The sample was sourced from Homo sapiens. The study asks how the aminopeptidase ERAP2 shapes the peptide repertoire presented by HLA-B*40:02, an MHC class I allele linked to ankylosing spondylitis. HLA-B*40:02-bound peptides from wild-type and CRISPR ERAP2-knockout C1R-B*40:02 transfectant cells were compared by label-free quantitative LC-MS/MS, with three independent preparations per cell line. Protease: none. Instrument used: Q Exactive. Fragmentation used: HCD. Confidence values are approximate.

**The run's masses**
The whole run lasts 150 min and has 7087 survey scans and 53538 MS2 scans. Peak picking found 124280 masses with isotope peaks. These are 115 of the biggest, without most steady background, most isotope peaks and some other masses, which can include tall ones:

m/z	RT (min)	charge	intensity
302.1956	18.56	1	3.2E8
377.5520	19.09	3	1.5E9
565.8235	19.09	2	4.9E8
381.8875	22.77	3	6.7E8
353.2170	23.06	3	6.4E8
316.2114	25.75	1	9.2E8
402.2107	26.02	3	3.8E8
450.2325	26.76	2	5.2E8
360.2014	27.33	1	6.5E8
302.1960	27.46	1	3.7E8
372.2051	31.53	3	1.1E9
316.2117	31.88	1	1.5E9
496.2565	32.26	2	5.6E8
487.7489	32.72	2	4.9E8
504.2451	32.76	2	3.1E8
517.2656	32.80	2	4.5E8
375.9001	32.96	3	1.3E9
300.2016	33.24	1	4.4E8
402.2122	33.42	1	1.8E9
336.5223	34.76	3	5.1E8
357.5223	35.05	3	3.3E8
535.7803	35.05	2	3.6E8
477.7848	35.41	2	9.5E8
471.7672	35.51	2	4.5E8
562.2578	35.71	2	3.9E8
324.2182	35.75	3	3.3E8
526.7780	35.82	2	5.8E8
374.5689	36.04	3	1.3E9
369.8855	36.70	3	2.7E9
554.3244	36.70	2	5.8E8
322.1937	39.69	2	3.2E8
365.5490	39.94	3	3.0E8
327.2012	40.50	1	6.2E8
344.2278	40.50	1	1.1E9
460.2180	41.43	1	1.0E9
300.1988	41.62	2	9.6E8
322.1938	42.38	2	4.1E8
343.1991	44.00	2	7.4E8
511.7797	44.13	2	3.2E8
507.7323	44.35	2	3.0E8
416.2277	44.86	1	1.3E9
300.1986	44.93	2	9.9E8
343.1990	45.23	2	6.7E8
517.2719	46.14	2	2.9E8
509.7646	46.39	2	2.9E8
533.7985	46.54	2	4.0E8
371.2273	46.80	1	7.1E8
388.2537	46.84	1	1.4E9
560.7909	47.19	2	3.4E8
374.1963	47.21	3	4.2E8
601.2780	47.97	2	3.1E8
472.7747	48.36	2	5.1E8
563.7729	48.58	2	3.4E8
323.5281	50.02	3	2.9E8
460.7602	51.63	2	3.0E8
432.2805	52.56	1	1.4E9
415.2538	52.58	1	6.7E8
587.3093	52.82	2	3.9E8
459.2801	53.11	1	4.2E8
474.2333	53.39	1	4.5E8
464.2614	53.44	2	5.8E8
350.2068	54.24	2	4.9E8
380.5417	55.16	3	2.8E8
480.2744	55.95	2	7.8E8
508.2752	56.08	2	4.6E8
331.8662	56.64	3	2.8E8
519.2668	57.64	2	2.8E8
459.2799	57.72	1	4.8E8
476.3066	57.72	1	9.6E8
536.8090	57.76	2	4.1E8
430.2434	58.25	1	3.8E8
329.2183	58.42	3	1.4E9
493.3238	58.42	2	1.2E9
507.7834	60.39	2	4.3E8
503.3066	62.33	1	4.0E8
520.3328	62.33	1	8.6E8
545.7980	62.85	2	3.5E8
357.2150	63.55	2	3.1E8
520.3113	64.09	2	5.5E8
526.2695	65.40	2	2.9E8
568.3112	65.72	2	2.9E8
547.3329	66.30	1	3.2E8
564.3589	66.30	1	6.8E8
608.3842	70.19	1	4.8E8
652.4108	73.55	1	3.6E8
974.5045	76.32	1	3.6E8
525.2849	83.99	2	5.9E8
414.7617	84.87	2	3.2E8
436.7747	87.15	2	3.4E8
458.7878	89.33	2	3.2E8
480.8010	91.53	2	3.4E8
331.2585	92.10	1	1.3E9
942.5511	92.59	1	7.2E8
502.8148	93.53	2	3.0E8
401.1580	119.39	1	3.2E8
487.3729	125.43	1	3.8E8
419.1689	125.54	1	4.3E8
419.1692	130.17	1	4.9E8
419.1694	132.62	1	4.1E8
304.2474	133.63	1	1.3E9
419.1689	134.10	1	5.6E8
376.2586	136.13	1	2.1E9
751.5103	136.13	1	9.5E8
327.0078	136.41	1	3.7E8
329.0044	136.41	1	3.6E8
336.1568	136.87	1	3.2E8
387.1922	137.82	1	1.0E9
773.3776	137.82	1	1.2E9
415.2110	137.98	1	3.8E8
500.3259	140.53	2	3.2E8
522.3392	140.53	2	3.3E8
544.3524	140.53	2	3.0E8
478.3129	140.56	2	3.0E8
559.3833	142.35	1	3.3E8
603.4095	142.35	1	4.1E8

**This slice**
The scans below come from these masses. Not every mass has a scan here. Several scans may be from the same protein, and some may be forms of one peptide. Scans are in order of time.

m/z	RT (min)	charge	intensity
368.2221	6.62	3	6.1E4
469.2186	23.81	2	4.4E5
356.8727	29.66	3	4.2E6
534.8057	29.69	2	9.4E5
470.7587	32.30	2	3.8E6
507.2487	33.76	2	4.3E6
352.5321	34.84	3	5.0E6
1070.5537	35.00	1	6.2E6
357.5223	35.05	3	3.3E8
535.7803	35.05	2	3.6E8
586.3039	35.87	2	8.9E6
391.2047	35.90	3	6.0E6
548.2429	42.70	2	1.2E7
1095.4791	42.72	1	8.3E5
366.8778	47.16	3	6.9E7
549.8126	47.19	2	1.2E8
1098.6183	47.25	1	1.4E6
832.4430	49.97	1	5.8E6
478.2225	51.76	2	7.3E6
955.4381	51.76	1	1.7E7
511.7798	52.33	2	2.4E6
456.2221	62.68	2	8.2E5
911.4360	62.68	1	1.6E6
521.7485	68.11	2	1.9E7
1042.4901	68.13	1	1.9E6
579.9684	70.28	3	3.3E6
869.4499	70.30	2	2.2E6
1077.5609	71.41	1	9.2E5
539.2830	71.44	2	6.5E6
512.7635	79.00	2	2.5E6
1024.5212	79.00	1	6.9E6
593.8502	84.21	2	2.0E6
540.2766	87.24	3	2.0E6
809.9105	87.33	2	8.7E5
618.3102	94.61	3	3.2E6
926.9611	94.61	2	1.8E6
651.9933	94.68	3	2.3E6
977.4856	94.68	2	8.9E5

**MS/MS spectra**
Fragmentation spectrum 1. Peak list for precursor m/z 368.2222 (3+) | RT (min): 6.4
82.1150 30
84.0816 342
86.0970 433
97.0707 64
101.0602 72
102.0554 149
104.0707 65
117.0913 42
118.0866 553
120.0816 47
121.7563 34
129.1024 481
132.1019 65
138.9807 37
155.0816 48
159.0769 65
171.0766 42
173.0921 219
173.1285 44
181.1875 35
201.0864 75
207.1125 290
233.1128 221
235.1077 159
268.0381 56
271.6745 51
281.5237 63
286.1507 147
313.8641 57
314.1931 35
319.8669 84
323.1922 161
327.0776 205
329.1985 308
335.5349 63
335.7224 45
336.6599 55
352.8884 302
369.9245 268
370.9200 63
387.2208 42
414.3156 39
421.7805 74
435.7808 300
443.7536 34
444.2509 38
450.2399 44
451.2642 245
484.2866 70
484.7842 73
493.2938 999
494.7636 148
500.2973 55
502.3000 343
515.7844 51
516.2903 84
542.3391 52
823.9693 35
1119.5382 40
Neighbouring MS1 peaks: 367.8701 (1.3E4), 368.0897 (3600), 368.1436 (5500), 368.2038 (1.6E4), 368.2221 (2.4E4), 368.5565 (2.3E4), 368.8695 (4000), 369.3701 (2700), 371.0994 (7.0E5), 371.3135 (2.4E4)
Best hit: REKKKTVDV [0.90]
From: Protein mono-ADP-ribosyltransferase PARP14 (PARP14, Q460N5)
Explained peaks: imm K-NH3 = 84.08; imm E = 102.06; y1 = 118.09; y2 = 233.11; b4++ = 271.67; b2 = 286.15; b5++ = 335.72; b7++ = 435.78; b8-H2O++ = 484.29; b8-NH3++ = 484.78; b8++ = 493.29; b4 = 542.34

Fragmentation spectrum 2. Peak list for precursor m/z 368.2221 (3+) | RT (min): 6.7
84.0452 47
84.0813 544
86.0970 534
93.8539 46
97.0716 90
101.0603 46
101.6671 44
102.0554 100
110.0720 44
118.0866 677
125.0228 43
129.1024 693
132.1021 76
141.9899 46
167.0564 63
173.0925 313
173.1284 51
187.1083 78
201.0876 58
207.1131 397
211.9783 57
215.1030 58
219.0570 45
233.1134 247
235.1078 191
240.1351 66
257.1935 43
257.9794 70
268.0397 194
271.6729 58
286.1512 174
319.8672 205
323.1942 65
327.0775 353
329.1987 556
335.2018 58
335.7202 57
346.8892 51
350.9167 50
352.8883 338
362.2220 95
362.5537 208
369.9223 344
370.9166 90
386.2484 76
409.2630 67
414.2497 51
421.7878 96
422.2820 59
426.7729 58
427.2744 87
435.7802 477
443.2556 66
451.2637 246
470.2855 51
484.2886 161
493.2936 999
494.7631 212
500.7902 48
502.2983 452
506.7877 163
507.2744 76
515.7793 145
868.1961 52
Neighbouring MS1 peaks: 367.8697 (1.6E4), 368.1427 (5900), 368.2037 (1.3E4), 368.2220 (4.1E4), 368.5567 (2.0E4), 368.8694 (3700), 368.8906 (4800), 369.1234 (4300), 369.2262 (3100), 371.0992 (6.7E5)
The same precursor as scan 1 and at about the same time. Recurring here: that scan's b2, b4++, b5++, b7++, b8++, y1 and y2.
Best hit: REKKKTVDV [0.90]
From: Protein mono-ADP-ribosyltransferase PARP14 (PARP14, Q460N5)
Explained peaks: imm E-H2O = 84.05; imm K-NH3 = 84.08; imm E = 102.06; y1 = 118.09; y2-H2O = 215.10; y2 = 233.11; b4++ = 271.67; b2 = 286.15; b5++ = 335.72; p-H2O+++ = 362.22; p-NH3+++ = 362.55; b6++ = 386.25; y7++ = 409.26; b3 = 414.25; b7-H2O++ = 426.77; b7-NH3++ = 427.27; b7++ = 435.78; b8-H2O++ = 484.29; b8++ = 493.29

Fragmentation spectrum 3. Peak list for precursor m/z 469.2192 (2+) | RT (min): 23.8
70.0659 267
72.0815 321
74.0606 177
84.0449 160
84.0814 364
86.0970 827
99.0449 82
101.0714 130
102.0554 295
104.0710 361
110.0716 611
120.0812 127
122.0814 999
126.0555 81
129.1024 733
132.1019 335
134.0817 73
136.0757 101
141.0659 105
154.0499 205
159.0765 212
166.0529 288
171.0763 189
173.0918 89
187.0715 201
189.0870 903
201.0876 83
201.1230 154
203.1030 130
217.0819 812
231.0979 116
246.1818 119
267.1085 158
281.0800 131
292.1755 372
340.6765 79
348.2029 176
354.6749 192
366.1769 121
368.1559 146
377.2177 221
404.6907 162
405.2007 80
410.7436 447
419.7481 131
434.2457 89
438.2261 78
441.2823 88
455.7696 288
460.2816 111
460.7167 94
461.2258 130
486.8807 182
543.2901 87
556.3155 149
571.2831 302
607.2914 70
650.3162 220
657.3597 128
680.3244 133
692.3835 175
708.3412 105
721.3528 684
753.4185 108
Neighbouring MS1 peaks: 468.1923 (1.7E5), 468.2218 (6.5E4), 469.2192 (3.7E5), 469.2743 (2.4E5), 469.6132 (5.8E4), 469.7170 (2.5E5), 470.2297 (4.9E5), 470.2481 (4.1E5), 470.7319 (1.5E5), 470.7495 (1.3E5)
Best hit: SEAGKALDM[+15.9949] [0.99]
From: Protein phosphatase 1G (PPM1G, O15355)
Explained peaks: imm E-H2O = 84.04; imm K-NH3 = 84.08; imm L/I = 86.10; imm E = 102.06; y1 = 166.05; a2 = 189.09; b2 = 217.08; y2 = 281.08; y6 = 650.32; b7 = 657.36; y7 = 721.35

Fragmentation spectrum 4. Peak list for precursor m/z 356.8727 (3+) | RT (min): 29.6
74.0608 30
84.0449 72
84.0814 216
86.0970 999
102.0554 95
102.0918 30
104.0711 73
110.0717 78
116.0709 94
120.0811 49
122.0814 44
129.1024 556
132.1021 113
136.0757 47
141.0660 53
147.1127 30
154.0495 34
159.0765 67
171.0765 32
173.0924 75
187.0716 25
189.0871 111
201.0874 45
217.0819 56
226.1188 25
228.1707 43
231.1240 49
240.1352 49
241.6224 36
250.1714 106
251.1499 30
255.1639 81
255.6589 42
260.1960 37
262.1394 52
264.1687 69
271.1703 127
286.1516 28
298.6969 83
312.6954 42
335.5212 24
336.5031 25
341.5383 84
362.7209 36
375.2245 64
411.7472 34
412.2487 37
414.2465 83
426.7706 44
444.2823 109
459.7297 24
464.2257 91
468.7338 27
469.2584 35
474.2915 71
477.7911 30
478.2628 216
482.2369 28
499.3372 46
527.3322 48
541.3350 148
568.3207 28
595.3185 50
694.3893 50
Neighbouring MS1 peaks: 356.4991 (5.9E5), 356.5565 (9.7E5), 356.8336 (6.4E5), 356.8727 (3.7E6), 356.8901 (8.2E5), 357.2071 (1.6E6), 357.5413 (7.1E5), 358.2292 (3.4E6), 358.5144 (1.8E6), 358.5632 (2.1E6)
Best hit: SEKHLVKDL [0.99]
From: Cyclin-dependent kinase 12 (CDK12, Q9NYV4)
Explained peaks: imm E-H2O = 84.04; imm K-NH3 = 84.08; imm L/I = 86.10; imm E = 102.06; imm H = 110.07; y1 = 132.10; b3++ = 173.09; a2 = 189.09; b2 = 217.08; b4++ = 241.62; y6++ = 362.72; y3 = 375.22; b7++ = 411.75; y7++ = 426.77; b4-H2O = 464.23; b8++ = 469.26; y4 = 474.29; b4 = 482.24; b5 = 595.32; b6 = 694.39

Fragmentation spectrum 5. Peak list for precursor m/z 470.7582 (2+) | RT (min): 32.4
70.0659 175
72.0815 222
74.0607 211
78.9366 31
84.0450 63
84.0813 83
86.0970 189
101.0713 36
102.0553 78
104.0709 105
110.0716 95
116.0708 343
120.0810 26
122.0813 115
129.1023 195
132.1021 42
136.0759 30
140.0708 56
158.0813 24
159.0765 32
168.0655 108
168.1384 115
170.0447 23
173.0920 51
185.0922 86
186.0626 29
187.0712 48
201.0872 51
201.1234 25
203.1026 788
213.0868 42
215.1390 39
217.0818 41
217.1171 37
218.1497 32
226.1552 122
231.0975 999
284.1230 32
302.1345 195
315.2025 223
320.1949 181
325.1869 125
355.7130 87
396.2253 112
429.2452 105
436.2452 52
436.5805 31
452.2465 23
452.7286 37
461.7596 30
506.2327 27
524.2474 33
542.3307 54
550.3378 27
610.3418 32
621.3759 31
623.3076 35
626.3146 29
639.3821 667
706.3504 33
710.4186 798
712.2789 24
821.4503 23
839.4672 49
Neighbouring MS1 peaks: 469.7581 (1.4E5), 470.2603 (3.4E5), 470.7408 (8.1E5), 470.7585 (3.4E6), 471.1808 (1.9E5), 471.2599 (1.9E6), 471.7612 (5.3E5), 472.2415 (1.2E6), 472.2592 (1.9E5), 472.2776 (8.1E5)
Best hit: TEAPLNPKA [0.99]
From: Actin, cytoplasmic 2 (ACTG1, P63261) (or a close relative)
Explained peaks: imm P = 70.07; a1 = 74.06; imm E-H2O = 84.05; imm K-NH3 = 84.08; imm L/I = 86.10; imm E = 102.06; internal EA-CO = 173.09; internal EA = 201.09; y2-NH3 = 201.12; a2 = 203.10; b2-H2O = 213.09; y2 = 218.15; internal PK = 226.16; b2 = 231.10; b3-H2O = 284.12; b3 = 302.13; y3 = 315.20; y6++ = 320.19; internal PLN = 325.19; y7++ = 355.71; internal APLN = 396.23; y4 = 429.25; y5 = 542.33; internal PLNPK = 550.34; b6 = 626.31; y6 = 639.38; y7 = 710.42; y8-H2O = 821.45; y8 = 839.47

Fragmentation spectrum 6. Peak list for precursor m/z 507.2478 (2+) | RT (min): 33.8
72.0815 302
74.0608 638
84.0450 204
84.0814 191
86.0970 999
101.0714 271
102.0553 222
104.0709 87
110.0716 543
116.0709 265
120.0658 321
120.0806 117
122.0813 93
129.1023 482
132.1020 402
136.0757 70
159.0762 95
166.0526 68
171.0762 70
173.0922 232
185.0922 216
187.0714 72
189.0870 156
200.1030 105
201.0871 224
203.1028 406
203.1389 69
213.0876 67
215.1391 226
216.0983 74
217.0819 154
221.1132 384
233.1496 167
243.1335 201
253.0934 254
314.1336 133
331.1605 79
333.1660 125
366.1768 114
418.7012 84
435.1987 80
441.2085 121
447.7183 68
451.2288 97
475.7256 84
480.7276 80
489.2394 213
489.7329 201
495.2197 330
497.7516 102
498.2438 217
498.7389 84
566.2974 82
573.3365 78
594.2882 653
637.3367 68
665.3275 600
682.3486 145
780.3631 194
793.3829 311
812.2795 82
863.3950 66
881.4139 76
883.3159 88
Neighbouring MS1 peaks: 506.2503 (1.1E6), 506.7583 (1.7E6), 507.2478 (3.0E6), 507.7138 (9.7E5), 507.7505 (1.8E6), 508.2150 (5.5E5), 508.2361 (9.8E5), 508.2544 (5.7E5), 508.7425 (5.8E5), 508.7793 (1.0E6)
Best hit: HDLEVAQTT [0.99]
From: GTP-binding nuclear protein Ran (RAN, P62826)
Explained peaks: imm V = 72.08; imm T = 74.06; imm E-H2O = 84.05; imm L/I = 86.10; imm Q = 101.07; y1-H2O = 102.06; imm H = 110.07; y1 = 120.07; internal AQ = 200.10; y2-H2O = 203.10; internal LE-CO = 215.14; y2 = 221.11; internal LE = 243.13; b2 = 253.09; y3-H2O = 331.16; b6++ = 333.17; b3 = 366.18; b8++ = 447.72; b4 = 495.22; p-H2O++ = 498.24; p-NH3++ = 498.74; a5 = 566.30; b5 = 594.29; b6 = 665.33; b7 = 793.38

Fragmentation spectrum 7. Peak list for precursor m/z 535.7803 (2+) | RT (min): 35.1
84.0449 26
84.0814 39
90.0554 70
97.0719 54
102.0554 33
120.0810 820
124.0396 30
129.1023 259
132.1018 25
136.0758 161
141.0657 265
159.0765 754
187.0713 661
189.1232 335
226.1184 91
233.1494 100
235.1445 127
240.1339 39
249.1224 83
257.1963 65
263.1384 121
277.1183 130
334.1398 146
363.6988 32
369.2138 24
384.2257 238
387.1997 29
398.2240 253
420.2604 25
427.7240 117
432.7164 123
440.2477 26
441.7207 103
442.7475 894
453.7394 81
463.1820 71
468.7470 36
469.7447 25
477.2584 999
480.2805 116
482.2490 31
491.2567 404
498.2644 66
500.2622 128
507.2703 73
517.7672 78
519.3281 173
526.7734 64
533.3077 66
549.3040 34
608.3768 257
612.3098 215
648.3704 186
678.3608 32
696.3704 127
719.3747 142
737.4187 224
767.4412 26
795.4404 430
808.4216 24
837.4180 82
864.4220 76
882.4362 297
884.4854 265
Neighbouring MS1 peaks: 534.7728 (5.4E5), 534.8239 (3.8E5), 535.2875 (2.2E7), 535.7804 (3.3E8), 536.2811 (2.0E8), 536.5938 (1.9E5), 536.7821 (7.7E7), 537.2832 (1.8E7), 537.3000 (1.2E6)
Best hit: GEFEKKYVA [0.99]
From: GTP-binding nuclear protein Ran (RAN, P62826)
Explained peaks: imm E-H2O = 84.04; imm K-NH3 = 84.08; y1 = 90.06; imm E = 102.06; imm F = 120.08; imm Y = 136.08; a2 = 159.08; b2 = 187.07; y2 = 189.12; internal YV-CO = 235.14; internal EF-CO = 249.12; internal KK = 257.20; internal YV = 263.14; internal EF = 277.12; b3 = 334.14; y6++ = 369.21; internal KKY = 420.26; b7-H2O++ = 432.72; b7++ = 441.72; y7++ = 442.75; b4 = 463.18; y4 = 480.28; b8-H2O++ = 482.25; b8++ = 491.26; y8-H2O++ = 498.26; y8++ = 507.27; internal KKYV = 519.33; p-H2O++ = 526.77; internal FEKK = 533.31; internal EKKY = 549.30; y5 = 608.38; b6 = 719.37; y6 = 737.42; b7-H2O = 864.42; b7 = 882.44; y7 = 884.49

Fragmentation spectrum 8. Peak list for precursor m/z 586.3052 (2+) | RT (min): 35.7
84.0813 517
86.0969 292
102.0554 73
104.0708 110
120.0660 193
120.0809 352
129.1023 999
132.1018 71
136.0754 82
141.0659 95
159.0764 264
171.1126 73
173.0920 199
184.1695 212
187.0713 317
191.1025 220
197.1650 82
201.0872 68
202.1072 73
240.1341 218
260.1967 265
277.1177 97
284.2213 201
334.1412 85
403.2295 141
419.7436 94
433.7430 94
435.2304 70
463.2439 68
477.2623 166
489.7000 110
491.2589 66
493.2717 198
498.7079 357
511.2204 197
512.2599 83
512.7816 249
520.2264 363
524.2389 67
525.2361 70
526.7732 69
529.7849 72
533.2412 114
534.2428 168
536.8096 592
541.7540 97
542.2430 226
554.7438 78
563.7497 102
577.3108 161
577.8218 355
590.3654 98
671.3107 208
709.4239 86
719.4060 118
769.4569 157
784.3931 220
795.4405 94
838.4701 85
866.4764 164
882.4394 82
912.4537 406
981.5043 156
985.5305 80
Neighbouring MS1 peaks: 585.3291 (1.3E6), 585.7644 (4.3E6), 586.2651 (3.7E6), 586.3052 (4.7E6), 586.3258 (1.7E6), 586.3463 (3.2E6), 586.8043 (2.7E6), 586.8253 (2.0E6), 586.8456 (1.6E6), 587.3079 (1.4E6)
Compared with scan 7, the neutral mass is about 101.05 Da heavier. Recurring here: scan 7's b2, b3, b7 and b8++. Shifted by that mass, divided by the ion's charge: scan 7's y1 to 191.10 (y2 here), y5 to 709.42 (y6 here), y6 to 838.47 (y7 here), y6++ to 419.74 (y7++ here), y7 to 985.53 (y8 here).
Best hit: GEFEKKYVAT [0.99]
From: GTP-binding nuclear protein Ran (RAN, P62826)
Explained peaks: imm K-NH3 = 84.08; y1-H2O = 102.06; y1 = 120.07; imm F = 120.08; imm Y = 136.08; a2 = 159.08; y2-H2O = 173.09; b2 = 187.07; y2 = 191.10; b3 = 334.14; y7++ = 419.74; y4-H2O = 435.23; b8++ = 491.26; y8++ = 493.27; b9++ = 526.77; y6 = 709.42; y7 = 838.47; b7 = 882.44; b8 = 981.50; y8 = 985.53

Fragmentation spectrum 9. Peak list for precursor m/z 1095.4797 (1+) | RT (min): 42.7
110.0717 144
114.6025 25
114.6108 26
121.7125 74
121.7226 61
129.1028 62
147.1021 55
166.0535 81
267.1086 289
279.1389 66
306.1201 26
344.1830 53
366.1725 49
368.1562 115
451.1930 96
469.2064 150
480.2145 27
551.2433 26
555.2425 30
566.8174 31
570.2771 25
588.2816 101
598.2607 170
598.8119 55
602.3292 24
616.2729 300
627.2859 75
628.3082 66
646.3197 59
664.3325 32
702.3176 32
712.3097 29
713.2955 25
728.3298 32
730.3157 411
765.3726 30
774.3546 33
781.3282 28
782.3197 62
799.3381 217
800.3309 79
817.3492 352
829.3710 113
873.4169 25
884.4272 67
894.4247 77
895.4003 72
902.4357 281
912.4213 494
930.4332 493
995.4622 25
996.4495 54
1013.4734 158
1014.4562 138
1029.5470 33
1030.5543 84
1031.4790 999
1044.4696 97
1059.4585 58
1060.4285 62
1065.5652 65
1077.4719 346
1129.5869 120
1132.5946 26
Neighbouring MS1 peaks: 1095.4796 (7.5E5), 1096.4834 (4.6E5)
Best hit: HETTFNSIM[+15.9949] [0.99]
From: Actin, cytoplasmic 2 (ACTG1, P63261) (or a close relative)
Explained peaks: imm H = 110.07; y1 = 166.05; b2 = 267.11; y2 = 279.14; y3 = 366.17; b3 = 368.16; b4-H2O = 451.19; b4 = 469.21; y4 = 480.21; a5 = 588.28; b5-H2O = 598.26; b5 = 616.27; y5 = 627.29; y6-CH4SO = 664.33; a6 = 702.32; b6-H2O = 712.31; b6-NH3 = 713.30; y6 = 728.33; b6 = 730.32; b7-H2O = 799.34; b7-NH3 = 800.33; b7 = 817.35; y7 = 829.37; y8-CH4SO = 894.42; a8 = 902.44; b8-H2O = 912.42; b8 = 930.43; p-CH4SO = 1031.48; p-H2O = 1077.47

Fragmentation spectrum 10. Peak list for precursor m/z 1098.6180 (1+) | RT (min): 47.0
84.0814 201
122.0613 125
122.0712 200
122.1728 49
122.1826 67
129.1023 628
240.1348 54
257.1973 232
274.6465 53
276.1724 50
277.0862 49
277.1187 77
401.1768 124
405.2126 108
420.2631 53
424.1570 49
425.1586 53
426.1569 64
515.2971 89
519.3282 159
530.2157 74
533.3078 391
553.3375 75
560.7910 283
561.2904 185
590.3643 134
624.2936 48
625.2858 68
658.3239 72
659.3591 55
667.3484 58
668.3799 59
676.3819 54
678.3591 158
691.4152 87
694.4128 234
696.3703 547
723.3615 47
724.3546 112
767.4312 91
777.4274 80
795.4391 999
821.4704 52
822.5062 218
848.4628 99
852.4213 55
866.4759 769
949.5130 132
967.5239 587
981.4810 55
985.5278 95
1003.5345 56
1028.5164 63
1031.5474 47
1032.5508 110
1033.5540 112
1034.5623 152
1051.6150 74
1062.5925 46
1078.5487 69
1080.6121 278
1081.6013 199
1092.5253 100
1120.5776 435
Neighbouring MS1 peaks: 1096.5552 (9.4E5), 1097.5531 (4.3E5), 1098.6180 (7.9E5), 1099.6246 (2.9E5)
Best hit: FEKKYVATL [0.99]
From: GTP-binding nuclear protein Ran (RAN, P62826)
Explained peaks: imm K-NH3 = 84.08; internal KK = 257.20; b2 = 277.12; b3 = 405.21; internal KKY = 420.26; b4-H2O = 515.30; internal KKYV = 519.33; b4 = 533.31; a5 = 668.38; b5-H2O = 678.36; y6 = 694.41; b5 = 696.37; b6-H2O = 777.43; b6 = 795.44; y7 = 822.51; b7-H2O = 848.46; b7 = 866.48; b8-H2O = 949.51; b8 = 967.52; p-H2O = 1080.61; p-NH3 = 1081.60

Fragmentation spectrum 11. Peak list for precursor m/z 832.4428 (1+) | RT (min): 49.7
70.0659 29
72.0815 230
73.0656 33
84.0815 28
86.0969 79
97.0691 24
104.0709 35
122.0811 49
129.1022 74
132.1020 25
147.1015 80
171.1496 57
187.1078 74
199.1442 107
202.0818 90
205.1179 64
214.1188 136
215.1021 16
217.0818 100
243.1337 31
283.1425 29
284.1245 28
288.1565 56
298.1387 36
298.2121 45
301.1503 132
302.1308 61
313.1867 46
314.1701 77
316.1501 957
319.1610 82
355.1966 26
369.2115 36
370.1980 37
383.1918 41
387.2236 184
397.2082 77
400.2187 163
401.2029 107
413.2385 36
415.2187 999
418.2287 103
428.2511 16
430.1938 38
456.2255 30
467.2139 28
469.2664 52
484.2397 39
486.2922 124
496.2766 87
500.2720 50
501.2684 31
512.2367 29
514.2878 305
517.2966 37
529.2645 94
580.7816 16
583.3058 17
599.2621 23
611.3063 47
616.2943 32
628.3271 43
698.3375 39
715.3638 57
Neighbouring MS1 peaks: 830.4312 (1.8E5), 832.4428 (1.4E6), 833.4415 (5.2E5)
Best hit: SEVVVNSV [0.60]; TDVVVNSV [0.30]
Explained peaks for the first candidate: imm V = 72.08; internal VV-CO = 171.15; y2-H2O = 187.11; internal VV = 199.14; internal NS = 202.08; y2 = 205.12; internal VN = 214.12; b2 = 217.08; a3 = 288.16; internal VVV = 298.21; y3-H2O = 301.15; internal VVN = 313.19; b3 = 316.15; y3 = 319.16; a4 = 387.22; b4-H2O = 397.21; y4-H2O = 400.22; y4-NH3 = 401.20; b4 = 415.22; y4 = 418.23; a5 = 486.29; b5-H2O = 496.28; y5-NH3 = 500.27; b5 = 514.29; y5 = 517.30; b6-NH3 = 611.31; b6 = 628.33; b7-NH3 = 698.34; b7 = 715.36

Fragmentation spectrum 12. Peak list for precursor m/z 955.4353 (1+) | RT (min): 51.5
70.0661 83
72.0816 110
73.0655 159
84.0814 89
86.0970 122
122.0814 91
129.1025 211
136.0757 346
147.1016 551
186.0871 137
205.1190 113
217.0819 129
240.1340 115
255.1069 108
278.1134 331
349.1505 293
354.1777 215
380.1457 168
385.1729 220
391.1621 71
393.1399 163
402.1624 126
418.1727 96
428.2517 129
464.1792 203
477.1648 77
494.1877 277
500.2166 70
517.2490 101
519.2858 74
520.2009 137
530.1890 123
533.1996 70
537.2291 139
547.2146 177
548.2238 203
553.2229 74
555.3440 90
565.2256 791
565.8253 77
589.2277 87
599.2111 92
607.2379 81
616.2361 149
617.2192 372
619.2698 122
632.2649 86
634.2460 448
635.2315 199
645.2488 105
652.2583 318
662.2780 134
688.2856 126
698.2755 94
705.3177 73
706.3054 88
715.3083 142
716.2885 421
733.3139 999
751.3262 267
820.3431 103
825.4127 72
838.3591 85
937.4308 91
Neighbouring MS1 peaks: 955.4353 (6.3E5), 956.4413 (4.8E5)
Best hit: TDYNASVSV [0.99]
From: Heterogeneous nuclear ribonucleoprotein K (HNRNPK, P61978)
Explained peaks: imm V = 72.08; imm Y = 136.08; internal NA = 186.09; y2 = 205.12; b2 = 217.08; internal YN = 278.11; internal YNA = 349.15; b3 = 380.15; internal DYN = 393.14; internal DYNA = 464.18; b4-NH3 = 477.16; b4 = 494.19; a5 = 537.23; b5-H2O = 547.21; b5 = 565.23; b6-H2O = 634.25; b6-NH3 = 635.23; b6 = 652.26; b7-H2O = 733.31; b7 = 751.33; b8-H2O = 820.34; b8 = 838.36; p-H2O = 937.43

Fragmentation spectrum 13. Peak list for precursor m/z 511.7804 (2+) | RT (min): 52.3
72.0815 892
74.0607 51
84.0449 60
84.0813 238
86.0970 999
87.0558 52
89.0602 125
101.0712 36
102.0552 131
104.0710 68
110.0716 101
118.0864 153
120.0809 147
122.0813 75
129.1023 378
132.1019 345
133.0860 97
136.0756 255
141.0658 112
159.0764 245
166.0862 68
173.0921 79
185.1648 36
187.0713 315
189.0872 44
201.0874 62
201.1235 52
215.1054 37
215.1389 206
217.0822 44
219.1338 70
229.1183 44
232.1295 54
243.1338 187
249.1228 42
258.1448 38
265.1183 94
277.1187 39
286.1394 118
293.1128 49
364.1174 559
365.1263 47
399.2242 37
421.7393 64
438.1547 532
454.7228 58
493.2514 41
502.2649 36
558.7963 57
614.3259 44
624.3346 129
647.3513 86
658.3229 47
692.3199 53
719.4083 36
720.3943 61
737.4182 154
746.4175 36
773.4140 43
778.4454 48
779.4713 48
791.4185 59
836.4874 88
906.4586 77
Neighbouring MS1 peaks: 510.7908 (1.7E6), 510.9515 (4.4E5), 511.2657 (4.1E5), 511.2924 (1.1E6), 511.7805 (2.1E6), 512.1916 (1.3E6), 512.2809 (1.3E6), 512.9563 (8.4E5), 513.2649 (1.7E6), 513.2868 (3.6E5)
Best hit: GEVLKTYNV [0.99]
From: Presenilin-2 (PSEN2, P49810)
Explained peaks: imm V = 72.08; imm T = 74.06; imm E-H2O = 84.04; imm K-NH3 = 84.08; imm L/I = 86.10; imm N = 87.06; imm E = 102.06; y1 = 118.09; imm Y = 136.08; a2 = 159.08; b2 = 187.07; internal EV-CO = 201.12; y2-NH3 = 215.11; internal EV = 229.12; y2 = 232.13; a3 = 258.14; internal TY = 265.12; b3 = 286.14; b4 = 399.22; y5 = 624.33; y6-H2O = 719.41; y6-NH3 = 720.39; y6 = 737.42; b7-H2O = 773.41; y7 = 836.49

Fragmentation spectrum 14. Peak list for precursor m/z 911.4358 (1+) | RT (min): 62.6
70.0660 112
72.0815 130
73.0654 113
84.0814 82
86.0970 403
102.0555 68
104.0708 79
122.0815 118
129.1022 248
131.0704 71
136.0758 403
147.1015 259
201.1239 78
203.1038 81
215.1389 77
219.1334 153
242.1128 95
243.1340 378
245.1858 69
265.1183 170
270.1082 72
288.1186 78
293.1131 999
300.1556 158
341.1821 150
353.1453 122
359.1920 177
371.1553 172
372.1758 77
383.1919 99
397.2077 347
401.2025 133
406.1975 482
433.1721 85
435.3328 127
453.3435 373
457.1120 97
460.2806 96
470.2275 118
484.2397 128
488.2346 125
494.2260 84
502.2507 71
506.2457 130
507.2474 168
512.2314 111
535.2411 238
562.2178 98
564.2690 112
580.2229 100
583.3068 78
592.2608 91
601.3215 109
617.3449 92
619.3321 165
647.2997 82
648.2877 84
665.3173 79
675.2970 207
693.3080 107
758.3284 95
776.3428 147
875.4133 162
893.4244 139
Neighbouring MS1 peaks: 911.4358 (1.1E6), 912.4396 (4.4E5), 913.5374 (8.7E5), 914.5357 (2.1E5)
Best hit: YELEGTTV [0.99]
From: Protein mono-ADP-ribosyltransferase PARP14 (PARP14, Q460N5)
Explained peaks: imm V = 72.08; imm L/I = 86.10; imm E = 102.06; imm Y = 136.08; y2-H2O = 201.12; internal TT = 203.10; internal EL-CO = 215.14; y2 = 219.13; internal EL = 243.13; a2 = 265.12; internal EGT-H2O = 270.11; internal EGT = 288.12; b2 = 293.11; internal LEG = 300.16; y4-H2O = 359.19; internal ELE = 372.18; internal LEGT = 401.20; b3 = 406.20; y5-H2O = 488.23; y5 = 506.25; a4 = 507.25; b4 = 535.24; a5 = 564.27; b5 = 592.26; y6-H2O = 601.32; y6 = 619.33; a6 = 665.32; b6-H2O = 675.30; b6 = 693.31; b7-H2O = 776.34; p-H2O = 893.42

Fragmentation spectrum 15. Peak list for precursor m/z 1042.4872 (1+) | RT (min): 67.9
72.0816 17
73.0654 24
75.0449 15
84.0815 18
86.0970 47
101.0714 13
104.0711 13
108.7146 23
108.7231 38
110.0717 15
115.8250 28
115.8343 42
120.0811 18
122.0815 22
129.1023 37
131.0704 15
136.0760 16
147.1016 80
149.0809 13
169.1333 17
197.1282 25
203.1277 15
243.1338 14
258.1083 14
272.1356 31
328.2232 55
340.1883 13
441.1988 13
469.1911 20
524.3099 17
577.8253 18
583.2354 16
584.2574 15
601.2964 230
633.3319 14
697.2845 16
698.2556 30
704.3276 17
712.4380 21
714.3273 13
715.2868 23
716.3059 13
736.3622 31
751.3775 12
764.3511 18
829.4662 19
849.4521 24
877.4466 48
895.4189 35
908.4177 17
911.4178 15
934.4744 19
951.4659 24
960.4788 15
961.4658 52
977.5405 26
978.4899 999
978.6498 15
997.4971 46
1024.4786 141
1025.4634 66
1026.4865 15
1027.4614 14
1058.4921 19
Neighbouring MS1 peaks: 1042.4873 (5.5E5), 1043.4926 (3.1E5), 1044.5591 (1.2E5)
Best hit: RDLTDYLM[+15.9949] [0.98]
From: Actin, cytoplasmic 2 (ACTG1, P63261) (or a close relative)
Explained peaks: imm L/I = 86.10; imm Y = 136.08; b2 = 272.14; b5-NH3 = 584.26; b5 = 601.30; a6 = 736.36; b6 = 764.35; a7 = 849.45; b7 = 877.45; p-CH4SO = 978.49; p-H2O = 1024.48; p-NH3 = 1025.46

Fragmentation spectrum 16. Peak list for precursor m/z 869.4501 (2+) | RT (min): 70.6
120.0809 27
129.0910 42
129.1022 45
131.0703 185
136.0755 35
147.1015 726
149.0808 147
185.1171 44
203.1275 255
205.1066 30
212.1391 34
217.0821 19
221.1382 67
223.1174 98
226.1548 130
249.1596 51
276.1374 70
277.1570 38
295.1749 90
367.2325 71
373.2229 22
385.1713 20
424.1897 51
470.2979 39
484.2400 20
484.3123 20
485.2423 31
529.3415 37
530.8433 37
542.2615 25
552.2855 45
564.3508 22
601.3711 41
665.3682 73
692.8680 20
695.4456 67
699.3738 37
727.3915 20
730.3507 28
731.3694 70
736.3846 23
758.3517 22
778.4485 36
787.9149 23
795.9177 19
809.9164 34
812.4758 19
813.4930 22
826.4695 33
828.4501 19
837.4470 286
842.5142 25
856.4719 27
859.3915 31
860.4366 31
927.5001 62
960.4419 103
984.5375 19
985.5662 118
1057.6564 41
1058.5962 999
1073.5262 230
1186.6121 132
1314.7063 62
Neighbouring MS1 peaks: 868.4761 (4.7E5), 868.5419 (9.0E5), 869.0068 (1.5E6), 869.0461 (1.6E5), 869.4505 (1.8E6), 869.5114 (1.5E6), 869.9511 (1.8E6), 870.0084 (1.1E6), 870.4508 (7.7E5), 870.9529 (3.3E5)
Best hit: YLM[+15.9949]KILTERGYSFT [0.99]
From: Actin, cytoplasmic 2 (ACTG1, P63261) (or a close relative)
Explained peaks: imm F = 120.08; imm Y = 136.08; a2 = 249.16; b2 = 277.16; b3 = 424.19; b4 = 552.29; b5-CH4SO = 601.37; b5 = 665.37; b11++ = 692.87; y12-CH4SO++ = 699.37; y6 = 730.35; y12++ = 731.37; b12++ = 736.38; b6 = 778.45; y13++ = 787.91; b13++ = 809.92; p-CH4SO++ = 837.45; y7 = 859.39; p-H2O++ = 860.44; y8 = 960.44; y9 = 1073.53; y10 = 1186.61; y11 = 1314.71

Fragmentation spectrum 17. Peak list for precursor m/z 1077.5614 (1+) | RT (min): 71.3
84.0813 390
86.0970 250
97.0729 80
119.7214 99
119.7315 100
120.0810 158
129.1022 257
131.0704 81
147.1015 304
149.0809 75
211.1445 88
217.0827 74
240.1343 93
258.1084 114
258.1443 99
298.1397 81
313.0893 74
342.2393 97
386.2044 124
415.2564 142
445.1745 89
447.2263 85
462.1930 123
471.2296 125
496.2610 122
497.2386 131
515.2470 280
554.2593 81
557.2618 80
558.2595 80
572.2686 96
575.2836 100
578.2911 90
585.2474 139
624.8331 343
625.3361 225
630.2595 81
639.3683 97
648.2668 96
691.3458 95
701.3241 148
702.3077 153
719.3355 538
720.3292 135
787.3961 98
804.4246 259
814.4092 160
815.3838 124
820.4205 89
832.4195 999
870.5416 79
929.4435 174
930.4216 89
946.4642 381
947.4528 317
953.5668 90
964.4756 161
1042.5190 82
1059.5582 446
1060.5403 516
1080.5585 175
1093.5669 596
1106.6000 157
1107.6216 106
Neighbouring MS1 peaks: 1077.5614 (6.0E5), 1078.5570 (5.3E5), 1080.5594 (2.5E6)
Best hit: KEQEGFINL [0.99]
From: F-box only protein 8 (FBXO8, Q9NRD0)
Explained peaks: imm K-NH3 = 84.08; imm L/I = 86.10; imm F = 120.08; internal EQ = 258.11; b2 = 258.14; b3 = 386.20; internal EGFI = 447.23; b4-H2O = 497.24; b4 = 515.25; b5-H2O = 554.26; b5 = 572.27; a6 = 691.35; b6-H2O = 701.32; b6-NH3 = 702.31; b6 = 719.34; a7 = 804.42; b7-H2O = 814.41; y7 = 820.42; b7 = 832.42; b8-NH3 = 929.44; b8 = 946.46; p-NH3 = 1060.54

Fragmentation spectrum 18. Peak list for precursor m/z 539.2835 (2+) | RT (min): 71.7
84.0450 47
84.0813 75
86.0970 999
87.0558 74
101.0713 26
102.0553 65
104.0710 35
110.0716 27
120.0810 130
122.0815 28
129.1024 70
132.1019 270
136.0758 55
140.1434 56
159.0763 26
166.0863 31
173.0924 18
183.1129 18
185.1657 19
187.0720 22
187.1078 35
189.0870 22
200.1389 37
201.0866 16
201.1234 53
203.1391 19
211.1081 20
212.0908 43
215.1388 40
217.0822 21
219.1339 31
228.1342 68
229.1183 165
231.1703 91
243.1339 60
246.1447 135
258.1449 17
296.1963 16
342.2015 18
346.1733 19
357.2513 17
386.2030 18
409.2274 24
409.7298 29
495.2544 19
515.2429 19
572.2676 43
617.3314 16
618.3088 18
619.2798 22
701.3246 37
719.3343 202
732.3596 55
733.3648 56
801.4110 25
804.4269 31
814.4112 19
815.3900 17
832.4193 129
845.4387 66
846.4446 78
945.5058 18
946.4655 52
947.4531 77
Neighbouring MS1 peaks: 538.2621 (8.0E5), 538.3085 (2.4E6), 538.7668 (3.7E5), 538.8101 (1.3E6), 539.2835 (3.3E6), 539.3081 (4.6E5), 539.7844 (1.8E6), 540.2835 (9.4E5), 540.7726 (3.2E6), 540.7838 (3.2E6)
Same neutral mass as scan 17, at another charge and at about the same time. Shared peaks include that scan's b2, b3, b4, b5, b6, b7 and b8.
Best hit: KEQEGFINL [0.99]
From: F-box only protein 8 (FBXO8, Q9NRD0)
Explained peaks: imm E-H2O = 84.05; imm K-NH3 = 84.08; imm L/I = 86.10; imm N = 87.06; imm Q = 101.07; imm E = 102.06; imm F = 120.08; y1 = 132.10; internal EG-CO = 159.08; internal EG = 187.07; y2-H2O = 228.13; y2-NH3 = 229.12; y2 = 246.14; b2 = 258.14; y3-NH3 = 342.20; b3 = 386.20; b4 = 515.24; b5 = 572.27; b6-H2O = 701.32; b6 = 719.33; a7 = 804.43; b7-H2O = 814.41; b7-NH3 = 815.39; b7 = 832.42; b8 = 946.47

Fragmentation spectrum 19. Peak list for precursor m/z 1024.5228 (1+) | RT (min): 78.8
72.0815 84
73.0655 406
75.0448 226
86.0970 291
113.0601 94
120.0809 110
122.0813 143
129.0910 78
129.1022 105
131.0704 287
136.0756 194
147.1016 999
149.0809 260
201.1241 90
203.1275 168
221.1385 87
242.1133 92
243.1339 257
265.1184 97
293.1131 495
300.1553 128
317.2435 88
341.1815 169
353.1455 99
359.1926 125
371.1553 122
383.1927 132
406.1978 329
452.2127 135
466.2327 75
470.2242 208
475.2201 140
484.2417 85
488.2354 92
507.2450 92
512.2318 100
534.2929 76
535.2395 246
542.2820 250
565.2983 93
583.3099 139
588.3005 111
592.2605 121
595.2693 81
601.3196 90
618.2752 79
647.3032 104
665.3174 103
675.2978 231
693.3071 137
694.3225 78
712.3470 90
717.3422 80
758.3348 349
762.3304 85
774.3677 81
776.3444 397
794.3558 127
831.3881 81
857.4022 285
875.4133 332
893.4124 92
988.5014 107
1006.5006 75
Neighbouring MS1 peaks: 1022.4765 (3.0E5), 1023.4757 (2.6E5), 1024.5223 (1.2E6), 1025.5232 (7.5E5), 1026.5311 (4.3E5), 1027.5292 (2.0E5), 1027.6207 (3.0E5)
Compared with scan 14, the neutral mass is about 113.09 Da heavier. Recurring here: that scan's b2, b3, b4, b5 and b6.
Best hit: YELEGTTVL [0.99]
From: Protein mono-ADP-ribosyltransferase PARP14 (PARP14, Q460N5)
Explained peaks: imm V = 72.08; imm L/I = 86.10; imm Y = 136.08; a2 = 265.12; b2 = 293.11; internal LEG = 300.16; internal GTTV = 359.19; b3 = 406.20; a4 = 507.25; b4 = 535.24; b5 = 592.26; y6-H2O = 601.32; a6 = 665.32; b6-H2O = 675.30; b6 = 693.31; b7-H2O = 776.34; b7 = 794.36; b8-H2O = 875.41; p-H2O = 1006.50

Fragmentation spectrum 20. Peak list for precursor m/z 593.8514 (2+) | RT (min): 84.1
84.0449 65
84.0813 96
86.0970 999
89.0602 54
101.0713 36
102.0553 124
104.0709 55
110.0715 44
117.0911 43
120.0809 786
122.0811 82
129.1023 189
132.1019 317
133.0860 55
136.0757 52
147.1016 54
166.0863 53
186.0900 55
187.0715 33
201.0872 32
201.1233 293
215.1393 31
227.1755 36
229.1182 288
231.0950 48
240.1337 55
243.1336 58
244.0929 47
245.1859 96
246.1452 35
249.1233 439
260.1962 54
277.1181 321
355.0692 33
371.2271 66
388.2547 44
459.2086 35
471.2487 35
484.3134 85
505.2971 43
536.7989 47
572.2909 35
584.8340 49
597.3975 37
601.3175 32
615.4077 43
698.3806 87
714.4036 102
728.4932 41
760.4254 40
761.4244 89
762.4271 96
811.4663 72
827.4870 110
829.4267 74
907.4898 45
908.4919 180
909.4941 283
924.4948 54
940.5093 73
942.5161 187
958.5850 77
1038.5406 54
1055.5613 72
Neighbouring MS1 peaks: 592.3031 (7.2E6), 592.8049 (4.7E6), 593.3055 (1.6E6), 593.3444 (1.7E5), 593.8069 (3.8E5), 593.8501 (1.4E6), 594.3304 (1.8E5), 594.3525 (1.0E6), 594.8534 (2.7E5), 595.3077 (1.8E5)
Best hit: VETEIKELIL [0.95]
From: Rab3 GTPase-activating protein non-catalytic subunit (RAB3GAP2, Q9H2M9)
Explained peaks: imm E-H2O = 84.04; imm K-NH3 = 84.08; imm L/I = 86.10; imm E = 102.06; y1 = 132.10; a2 = 201.12; y2-H2O = 227.18; b2 = 229.12; y2 = 245.19; internal EIK = 371.23; b4 = 459.21; internal IKEL = 484.31; b5 = 572.29; y5-H2O = 597.40; y5 = 615.41; y6 = 728.49; b7 = 829.43; b8 = 942.52; y8 = 958.59

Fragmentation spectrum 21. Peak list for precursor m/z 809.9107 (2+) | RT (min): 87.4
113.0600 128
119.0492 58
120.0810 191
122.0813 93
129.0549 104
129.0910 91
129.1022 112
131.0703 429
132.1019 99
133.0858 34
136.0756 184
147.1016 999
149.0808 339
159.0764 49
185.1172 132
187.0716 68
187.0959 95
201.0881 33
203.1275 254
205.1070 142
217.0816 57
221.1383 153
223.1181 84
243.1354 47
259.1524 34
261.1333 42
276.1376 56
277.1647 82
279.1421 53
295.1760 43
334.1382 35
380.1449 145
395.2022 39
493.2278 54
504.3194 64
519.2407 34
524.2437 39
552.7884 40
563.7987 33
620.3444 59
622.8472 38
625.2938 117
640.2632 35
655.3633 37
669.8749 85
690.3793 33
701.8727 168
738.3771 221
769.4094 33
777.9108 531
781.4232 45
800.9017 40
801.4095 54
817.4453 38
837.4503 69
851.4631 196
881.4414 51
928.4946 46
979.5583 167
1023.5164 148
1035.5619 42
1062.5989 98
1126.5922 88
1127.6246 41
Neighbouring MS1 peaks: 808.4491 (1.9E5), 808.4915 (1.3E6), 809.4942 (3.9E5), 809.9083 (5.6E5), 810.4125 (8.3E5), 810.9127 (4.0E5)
Best hit: TDYLM[+15.9949]KILTERGY [0.99]
From: Actin, cytoplasmic 2 (ACTG1, P63261) (or a close relative)
Explained peaks: imm Y = 136.08; b2 = 217.08; b3 = 380.14; y3 = 395.20; b4 = 493.23; y4 = 524.24; y9++ = 563.80; y10++ = 620.34; y5 = 625.29; b5 = 640.26; y11-CH4SO++ = 669.87; y11++ = 701.87; y6 = 738.38; p-CH4SO++ = 777.91; p-H2O++ = 800.90; p-H2O++ iso1 = 801.41; b7-CH4SO = 817.45; y7 = 851.46; b7 = 881.44; y8 = 979.56; y9-CH4SO = 1062.60; y9 = 1126.59

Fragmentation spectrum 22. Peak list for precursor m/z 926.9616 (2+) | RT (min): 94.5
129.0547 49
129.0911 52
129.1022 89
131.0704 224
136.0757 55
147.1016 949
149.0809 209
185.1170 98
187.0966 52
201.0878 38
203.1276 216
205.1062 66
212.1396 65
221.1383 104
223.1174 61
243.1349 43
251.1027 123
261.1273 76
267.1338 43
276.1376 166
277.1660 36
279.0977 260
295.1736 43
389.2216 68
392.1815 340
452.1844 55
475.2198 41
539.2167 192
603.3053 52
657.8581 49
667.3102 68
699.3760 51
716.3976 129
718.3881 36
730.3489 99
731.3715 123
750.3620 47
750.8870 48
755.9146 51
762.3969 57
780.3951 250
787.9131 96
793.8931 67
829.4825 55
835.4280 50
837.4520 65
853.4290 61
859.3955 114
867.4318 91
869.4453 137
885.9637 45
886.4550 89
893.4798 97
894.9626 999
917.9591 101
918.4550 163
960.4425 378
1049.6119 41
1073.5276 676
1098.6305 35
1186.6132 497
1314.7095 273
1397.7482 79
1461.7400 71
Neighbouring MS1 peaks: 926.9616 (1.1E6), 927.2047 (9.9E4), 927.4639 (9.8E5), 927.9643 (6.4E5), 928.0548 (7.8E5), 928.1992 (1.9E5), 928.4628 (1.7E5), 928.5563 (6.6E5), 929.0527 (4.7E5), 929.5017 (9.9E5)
Relative to scan 16, this peptide measures about 115.02 Da heavier. Shared peaks include scan 16's y6, y7, y8, y9, y10, y11, y12++ and y13++. Moved by the same mass: that scan's b2 to 392.18 (b3 here), b3 to 539.22 (b4 here), b4 to 667.31 (b5 here), b5 to 780.40 (b6 here), b6 to 893.48 (b7 here).
Best hit: DYLM[+15.9949]KILTERGYSFT [0.99]
From: Actin, cytoplasmic 2 (ACTG1, P63261) (or a close relative)
Explained peaks: imm Y = 136.08; a2 = 251.10; internal LM[+15.9949] = 261.13; y2 = 267.13; internal M[+15.9949]K = 276.14; b2 = 279.10; internal LM[+15.9949]K = 389.22; b3 = 392.18; b4-CH4SO = 475.22; b4 = 539.22; y11++ = 657.86; b5 = 667.31; y12-CH4SO++ = 699.38; b6-CH4SO = 716.40; y6 = 730.35; y12++ = 731.37; y13-CH4SO++ = 755.91; b6 = 780.40; y13++ = 787.91; b13++ = 793.89; b7-CH4SO = 829.48; y14-CH4SO++ = 837.45; y7 = 859.40; b14++ = 867.43; y14++ = 869.45; b7 = 893.48; p-CH4SO++ = 894.96; p-H2O++ = 917.96; p-NH3++ = 918.46; y8 = 960.44; y9 = 1073.53; y10 = 1186.61; y11 = 1314.71; y12-CH4SO = 1397.75; y12 = 1461.74

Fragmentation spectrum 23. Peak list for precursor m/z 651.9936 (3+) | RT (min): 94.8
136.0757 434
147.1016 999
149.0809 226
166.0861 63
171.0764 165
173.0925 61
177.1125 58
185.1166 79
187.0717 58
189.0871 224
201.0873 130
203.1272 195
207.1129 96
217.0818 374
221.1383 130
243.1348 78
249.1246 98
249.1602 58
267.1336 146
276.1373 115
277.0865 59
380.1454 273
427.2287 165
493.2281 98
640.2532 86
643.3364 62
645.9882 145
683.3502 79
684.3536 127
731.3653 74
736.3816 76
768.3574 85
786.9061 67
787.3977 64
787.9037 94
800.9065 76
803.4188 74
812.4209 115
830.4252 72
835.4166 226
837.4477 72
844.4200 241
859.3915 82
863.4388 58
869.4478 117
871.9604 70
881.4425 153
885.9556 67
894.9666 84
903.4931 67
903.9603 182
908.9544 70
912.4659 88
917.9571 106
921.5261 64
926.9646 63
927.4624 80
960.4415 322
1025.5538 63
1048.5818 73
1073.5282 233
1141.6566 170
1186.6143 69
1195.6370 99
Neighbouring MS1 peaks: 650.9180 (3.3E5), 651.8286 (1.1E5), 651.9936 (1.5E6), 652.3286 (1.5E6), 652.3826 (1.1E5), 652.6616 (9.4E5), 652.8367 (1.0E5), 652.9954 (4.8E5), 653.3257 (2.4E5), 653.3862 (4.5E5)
Compared with scan 22, this peptide measures about 101.05 Da heavier. The peaks in common include that scan's y2, y7, y8, y9, y10, y12++ and y14++. Shifted by that mass, divided by the ion's charge: that scan's b2 to 380.15 (b3 here), b3 to 493.23 (b4 here), b5 to 768.36 (b6 here), b6 to 881.44 (b7 here), b13++ to 844.42 (b14++ here).
Best hit: TDYLM[+15.9949]KILTERGYSFT [0.99]
From: Actin, cytoplasmic 2 (ACTG1, P63261) (or a close relative)
Explained peaks: imm Y = 136.08; a2 = 189.09; b2 = 217.08; y2-H2O = 249.12; y2 = 267.13; internal M[+15.9949]K = 276.14; b3 = 380.15; b4 = 493.23; p-H2O+++ = 645.99; y12++ = 731.37; b6 = 768.36; b13++ = 800.91; b14-H2O++ = 835.42; y14-CH4SO++ = 837.45; b14++ = 844.42; y7 = 859.39; b7-H2O = 863.44; y14++ = 869.45; b7 = 881.44; y15-CH4SO++ = 894.97; b15-H2O++ = 908.95; b15++ = 917.96; y15++ = 926.96; y15++ iso1 = 927.46; y8 = 960.44; y9 = 1073.53; y10 = 1186.61

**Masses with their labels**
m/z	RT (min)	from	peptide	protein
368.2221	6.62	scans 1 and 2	REKKKTVDV	PARP14
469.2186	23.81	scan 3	SEAGKALDM[+15.9949]	PPM1G
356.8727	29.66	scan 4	SEKHLVKDL	CDK12
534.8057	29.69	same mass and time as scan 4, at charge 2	SEKHLVKDL	CDK12
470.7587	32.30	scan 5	TEAPLNPKA	ACTG1 (or a close relative)
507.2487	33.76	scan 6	HDLEVAQTT	RAN
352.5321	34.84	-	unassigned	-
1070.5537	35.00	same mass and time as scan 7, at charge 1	GEFEKKYVA	RAN
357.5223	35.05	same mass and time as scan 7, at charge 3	GEFEKKYVA	RAN
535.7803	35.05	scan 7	GEFEKKYVA	RAN
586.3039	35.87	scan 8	GEFEKKYVAT	RAN
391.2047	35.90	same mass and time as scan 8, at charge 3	GEFEKKYVAT	RAN
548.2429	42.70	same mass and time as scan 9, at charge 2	HETTFNSIM[+15.9949]	ACTG1 (or a close relative)
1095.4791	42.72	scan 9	HETTFNSIM[+15.9949]	ACTG1 (or a close relative)
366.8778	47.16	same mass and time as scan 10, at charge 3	FEKKYVATL	RAN
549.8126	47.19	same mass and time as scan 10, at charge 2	FEKKYVATL	RAN
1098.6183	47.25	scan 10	FEKKYVATL	RAN
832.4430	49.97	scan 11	SEVVVNSV (uncertain)	-
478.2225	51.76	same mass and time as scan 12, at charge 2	TDYNASVSV	HNRNPK
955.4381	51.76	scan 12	TDYNASVSV	HNRNPK
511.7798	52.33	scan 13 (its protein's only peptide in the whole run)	GEVLKTYNV	PSEN2 (rests on one peptide)
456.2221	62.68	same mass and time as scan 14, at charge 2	YELEGTTV	PARP14
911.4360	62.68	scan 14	YELEGTTV	PARP14
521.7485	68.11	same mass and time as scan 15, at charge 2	RDLTDYLM[+15.9949]	ACTG1 (or a close relative)
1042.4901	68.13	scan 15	RDLTDYLM[+15.9949]	ACTG1 (or a close relative)
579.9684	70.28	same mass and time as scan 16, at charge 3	YLM[+15.9949]KILTERGYSFT	ACTG1 (or a close relative)
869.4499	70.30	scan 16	YLM[+15.9949]KILTERGYSFT	ACTG1 (or a close relative)
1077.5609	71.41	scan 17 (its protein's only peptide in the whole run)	KEQEGFINL	FBXO8 (rests on one peptide)
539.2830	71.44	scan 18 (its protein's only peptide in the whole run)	KEQEGFINL	FBXO8 (rests on one peptide)
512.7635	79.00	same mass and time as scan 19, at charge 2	YELEGTTVL	PARP14
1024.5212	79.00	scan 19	YELEGTTVL	PARP14
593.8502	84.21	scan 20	VETEIKELIL	RAB3GAP2
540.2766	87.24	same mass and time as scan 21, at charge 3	TDYLM[+15.9949]KILTERGY	ACTG1 (or a close relative)
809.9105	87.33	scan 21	TDYLM[+15.9949]KILTERGY	ACTG1 (or a close relative)
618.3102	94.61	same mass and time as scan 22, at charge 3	DYLM[+15.9949]KILTERGYSFT	ACTG1 (or a close relative)
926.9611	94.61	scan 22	DYLM[+15.9949]KILTERGYSFT	ACTG1 (or a close relative)
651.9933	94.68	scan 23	TDYLM[+15.9949]KILTERGYSFT	ACTG1 (or a close relative)
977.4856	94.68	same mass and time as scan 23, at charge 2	TDYLM[+15.9949]KILTERGYSFT	ACTG1 (or a close relative)

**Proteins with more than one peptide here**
- Scans 1, 2, 14 and 19: 3 peptides of Protein mono-ADP-ribosyltransferase PARP14 (PARP14, Q460N5). These scans cover residues 568-576 and 1561-1569 of its 1801 residues.
- Scans 5, 9, 15, 16, 21, 22 and 23: 7 peptides of Actin, cytoplasmic 2 (ACTG1, P63261). These scans cover residues 106-114, 183-201 and 275-283 of its 375 residues. Each could also come from a close relative.
- Scans 6, 7, 8 and 10: 4 peptides of GTP-binding nuclear protein Ran (RAN, P62826). These scans cover residues 33-43 and 199-207 of its 216 residues.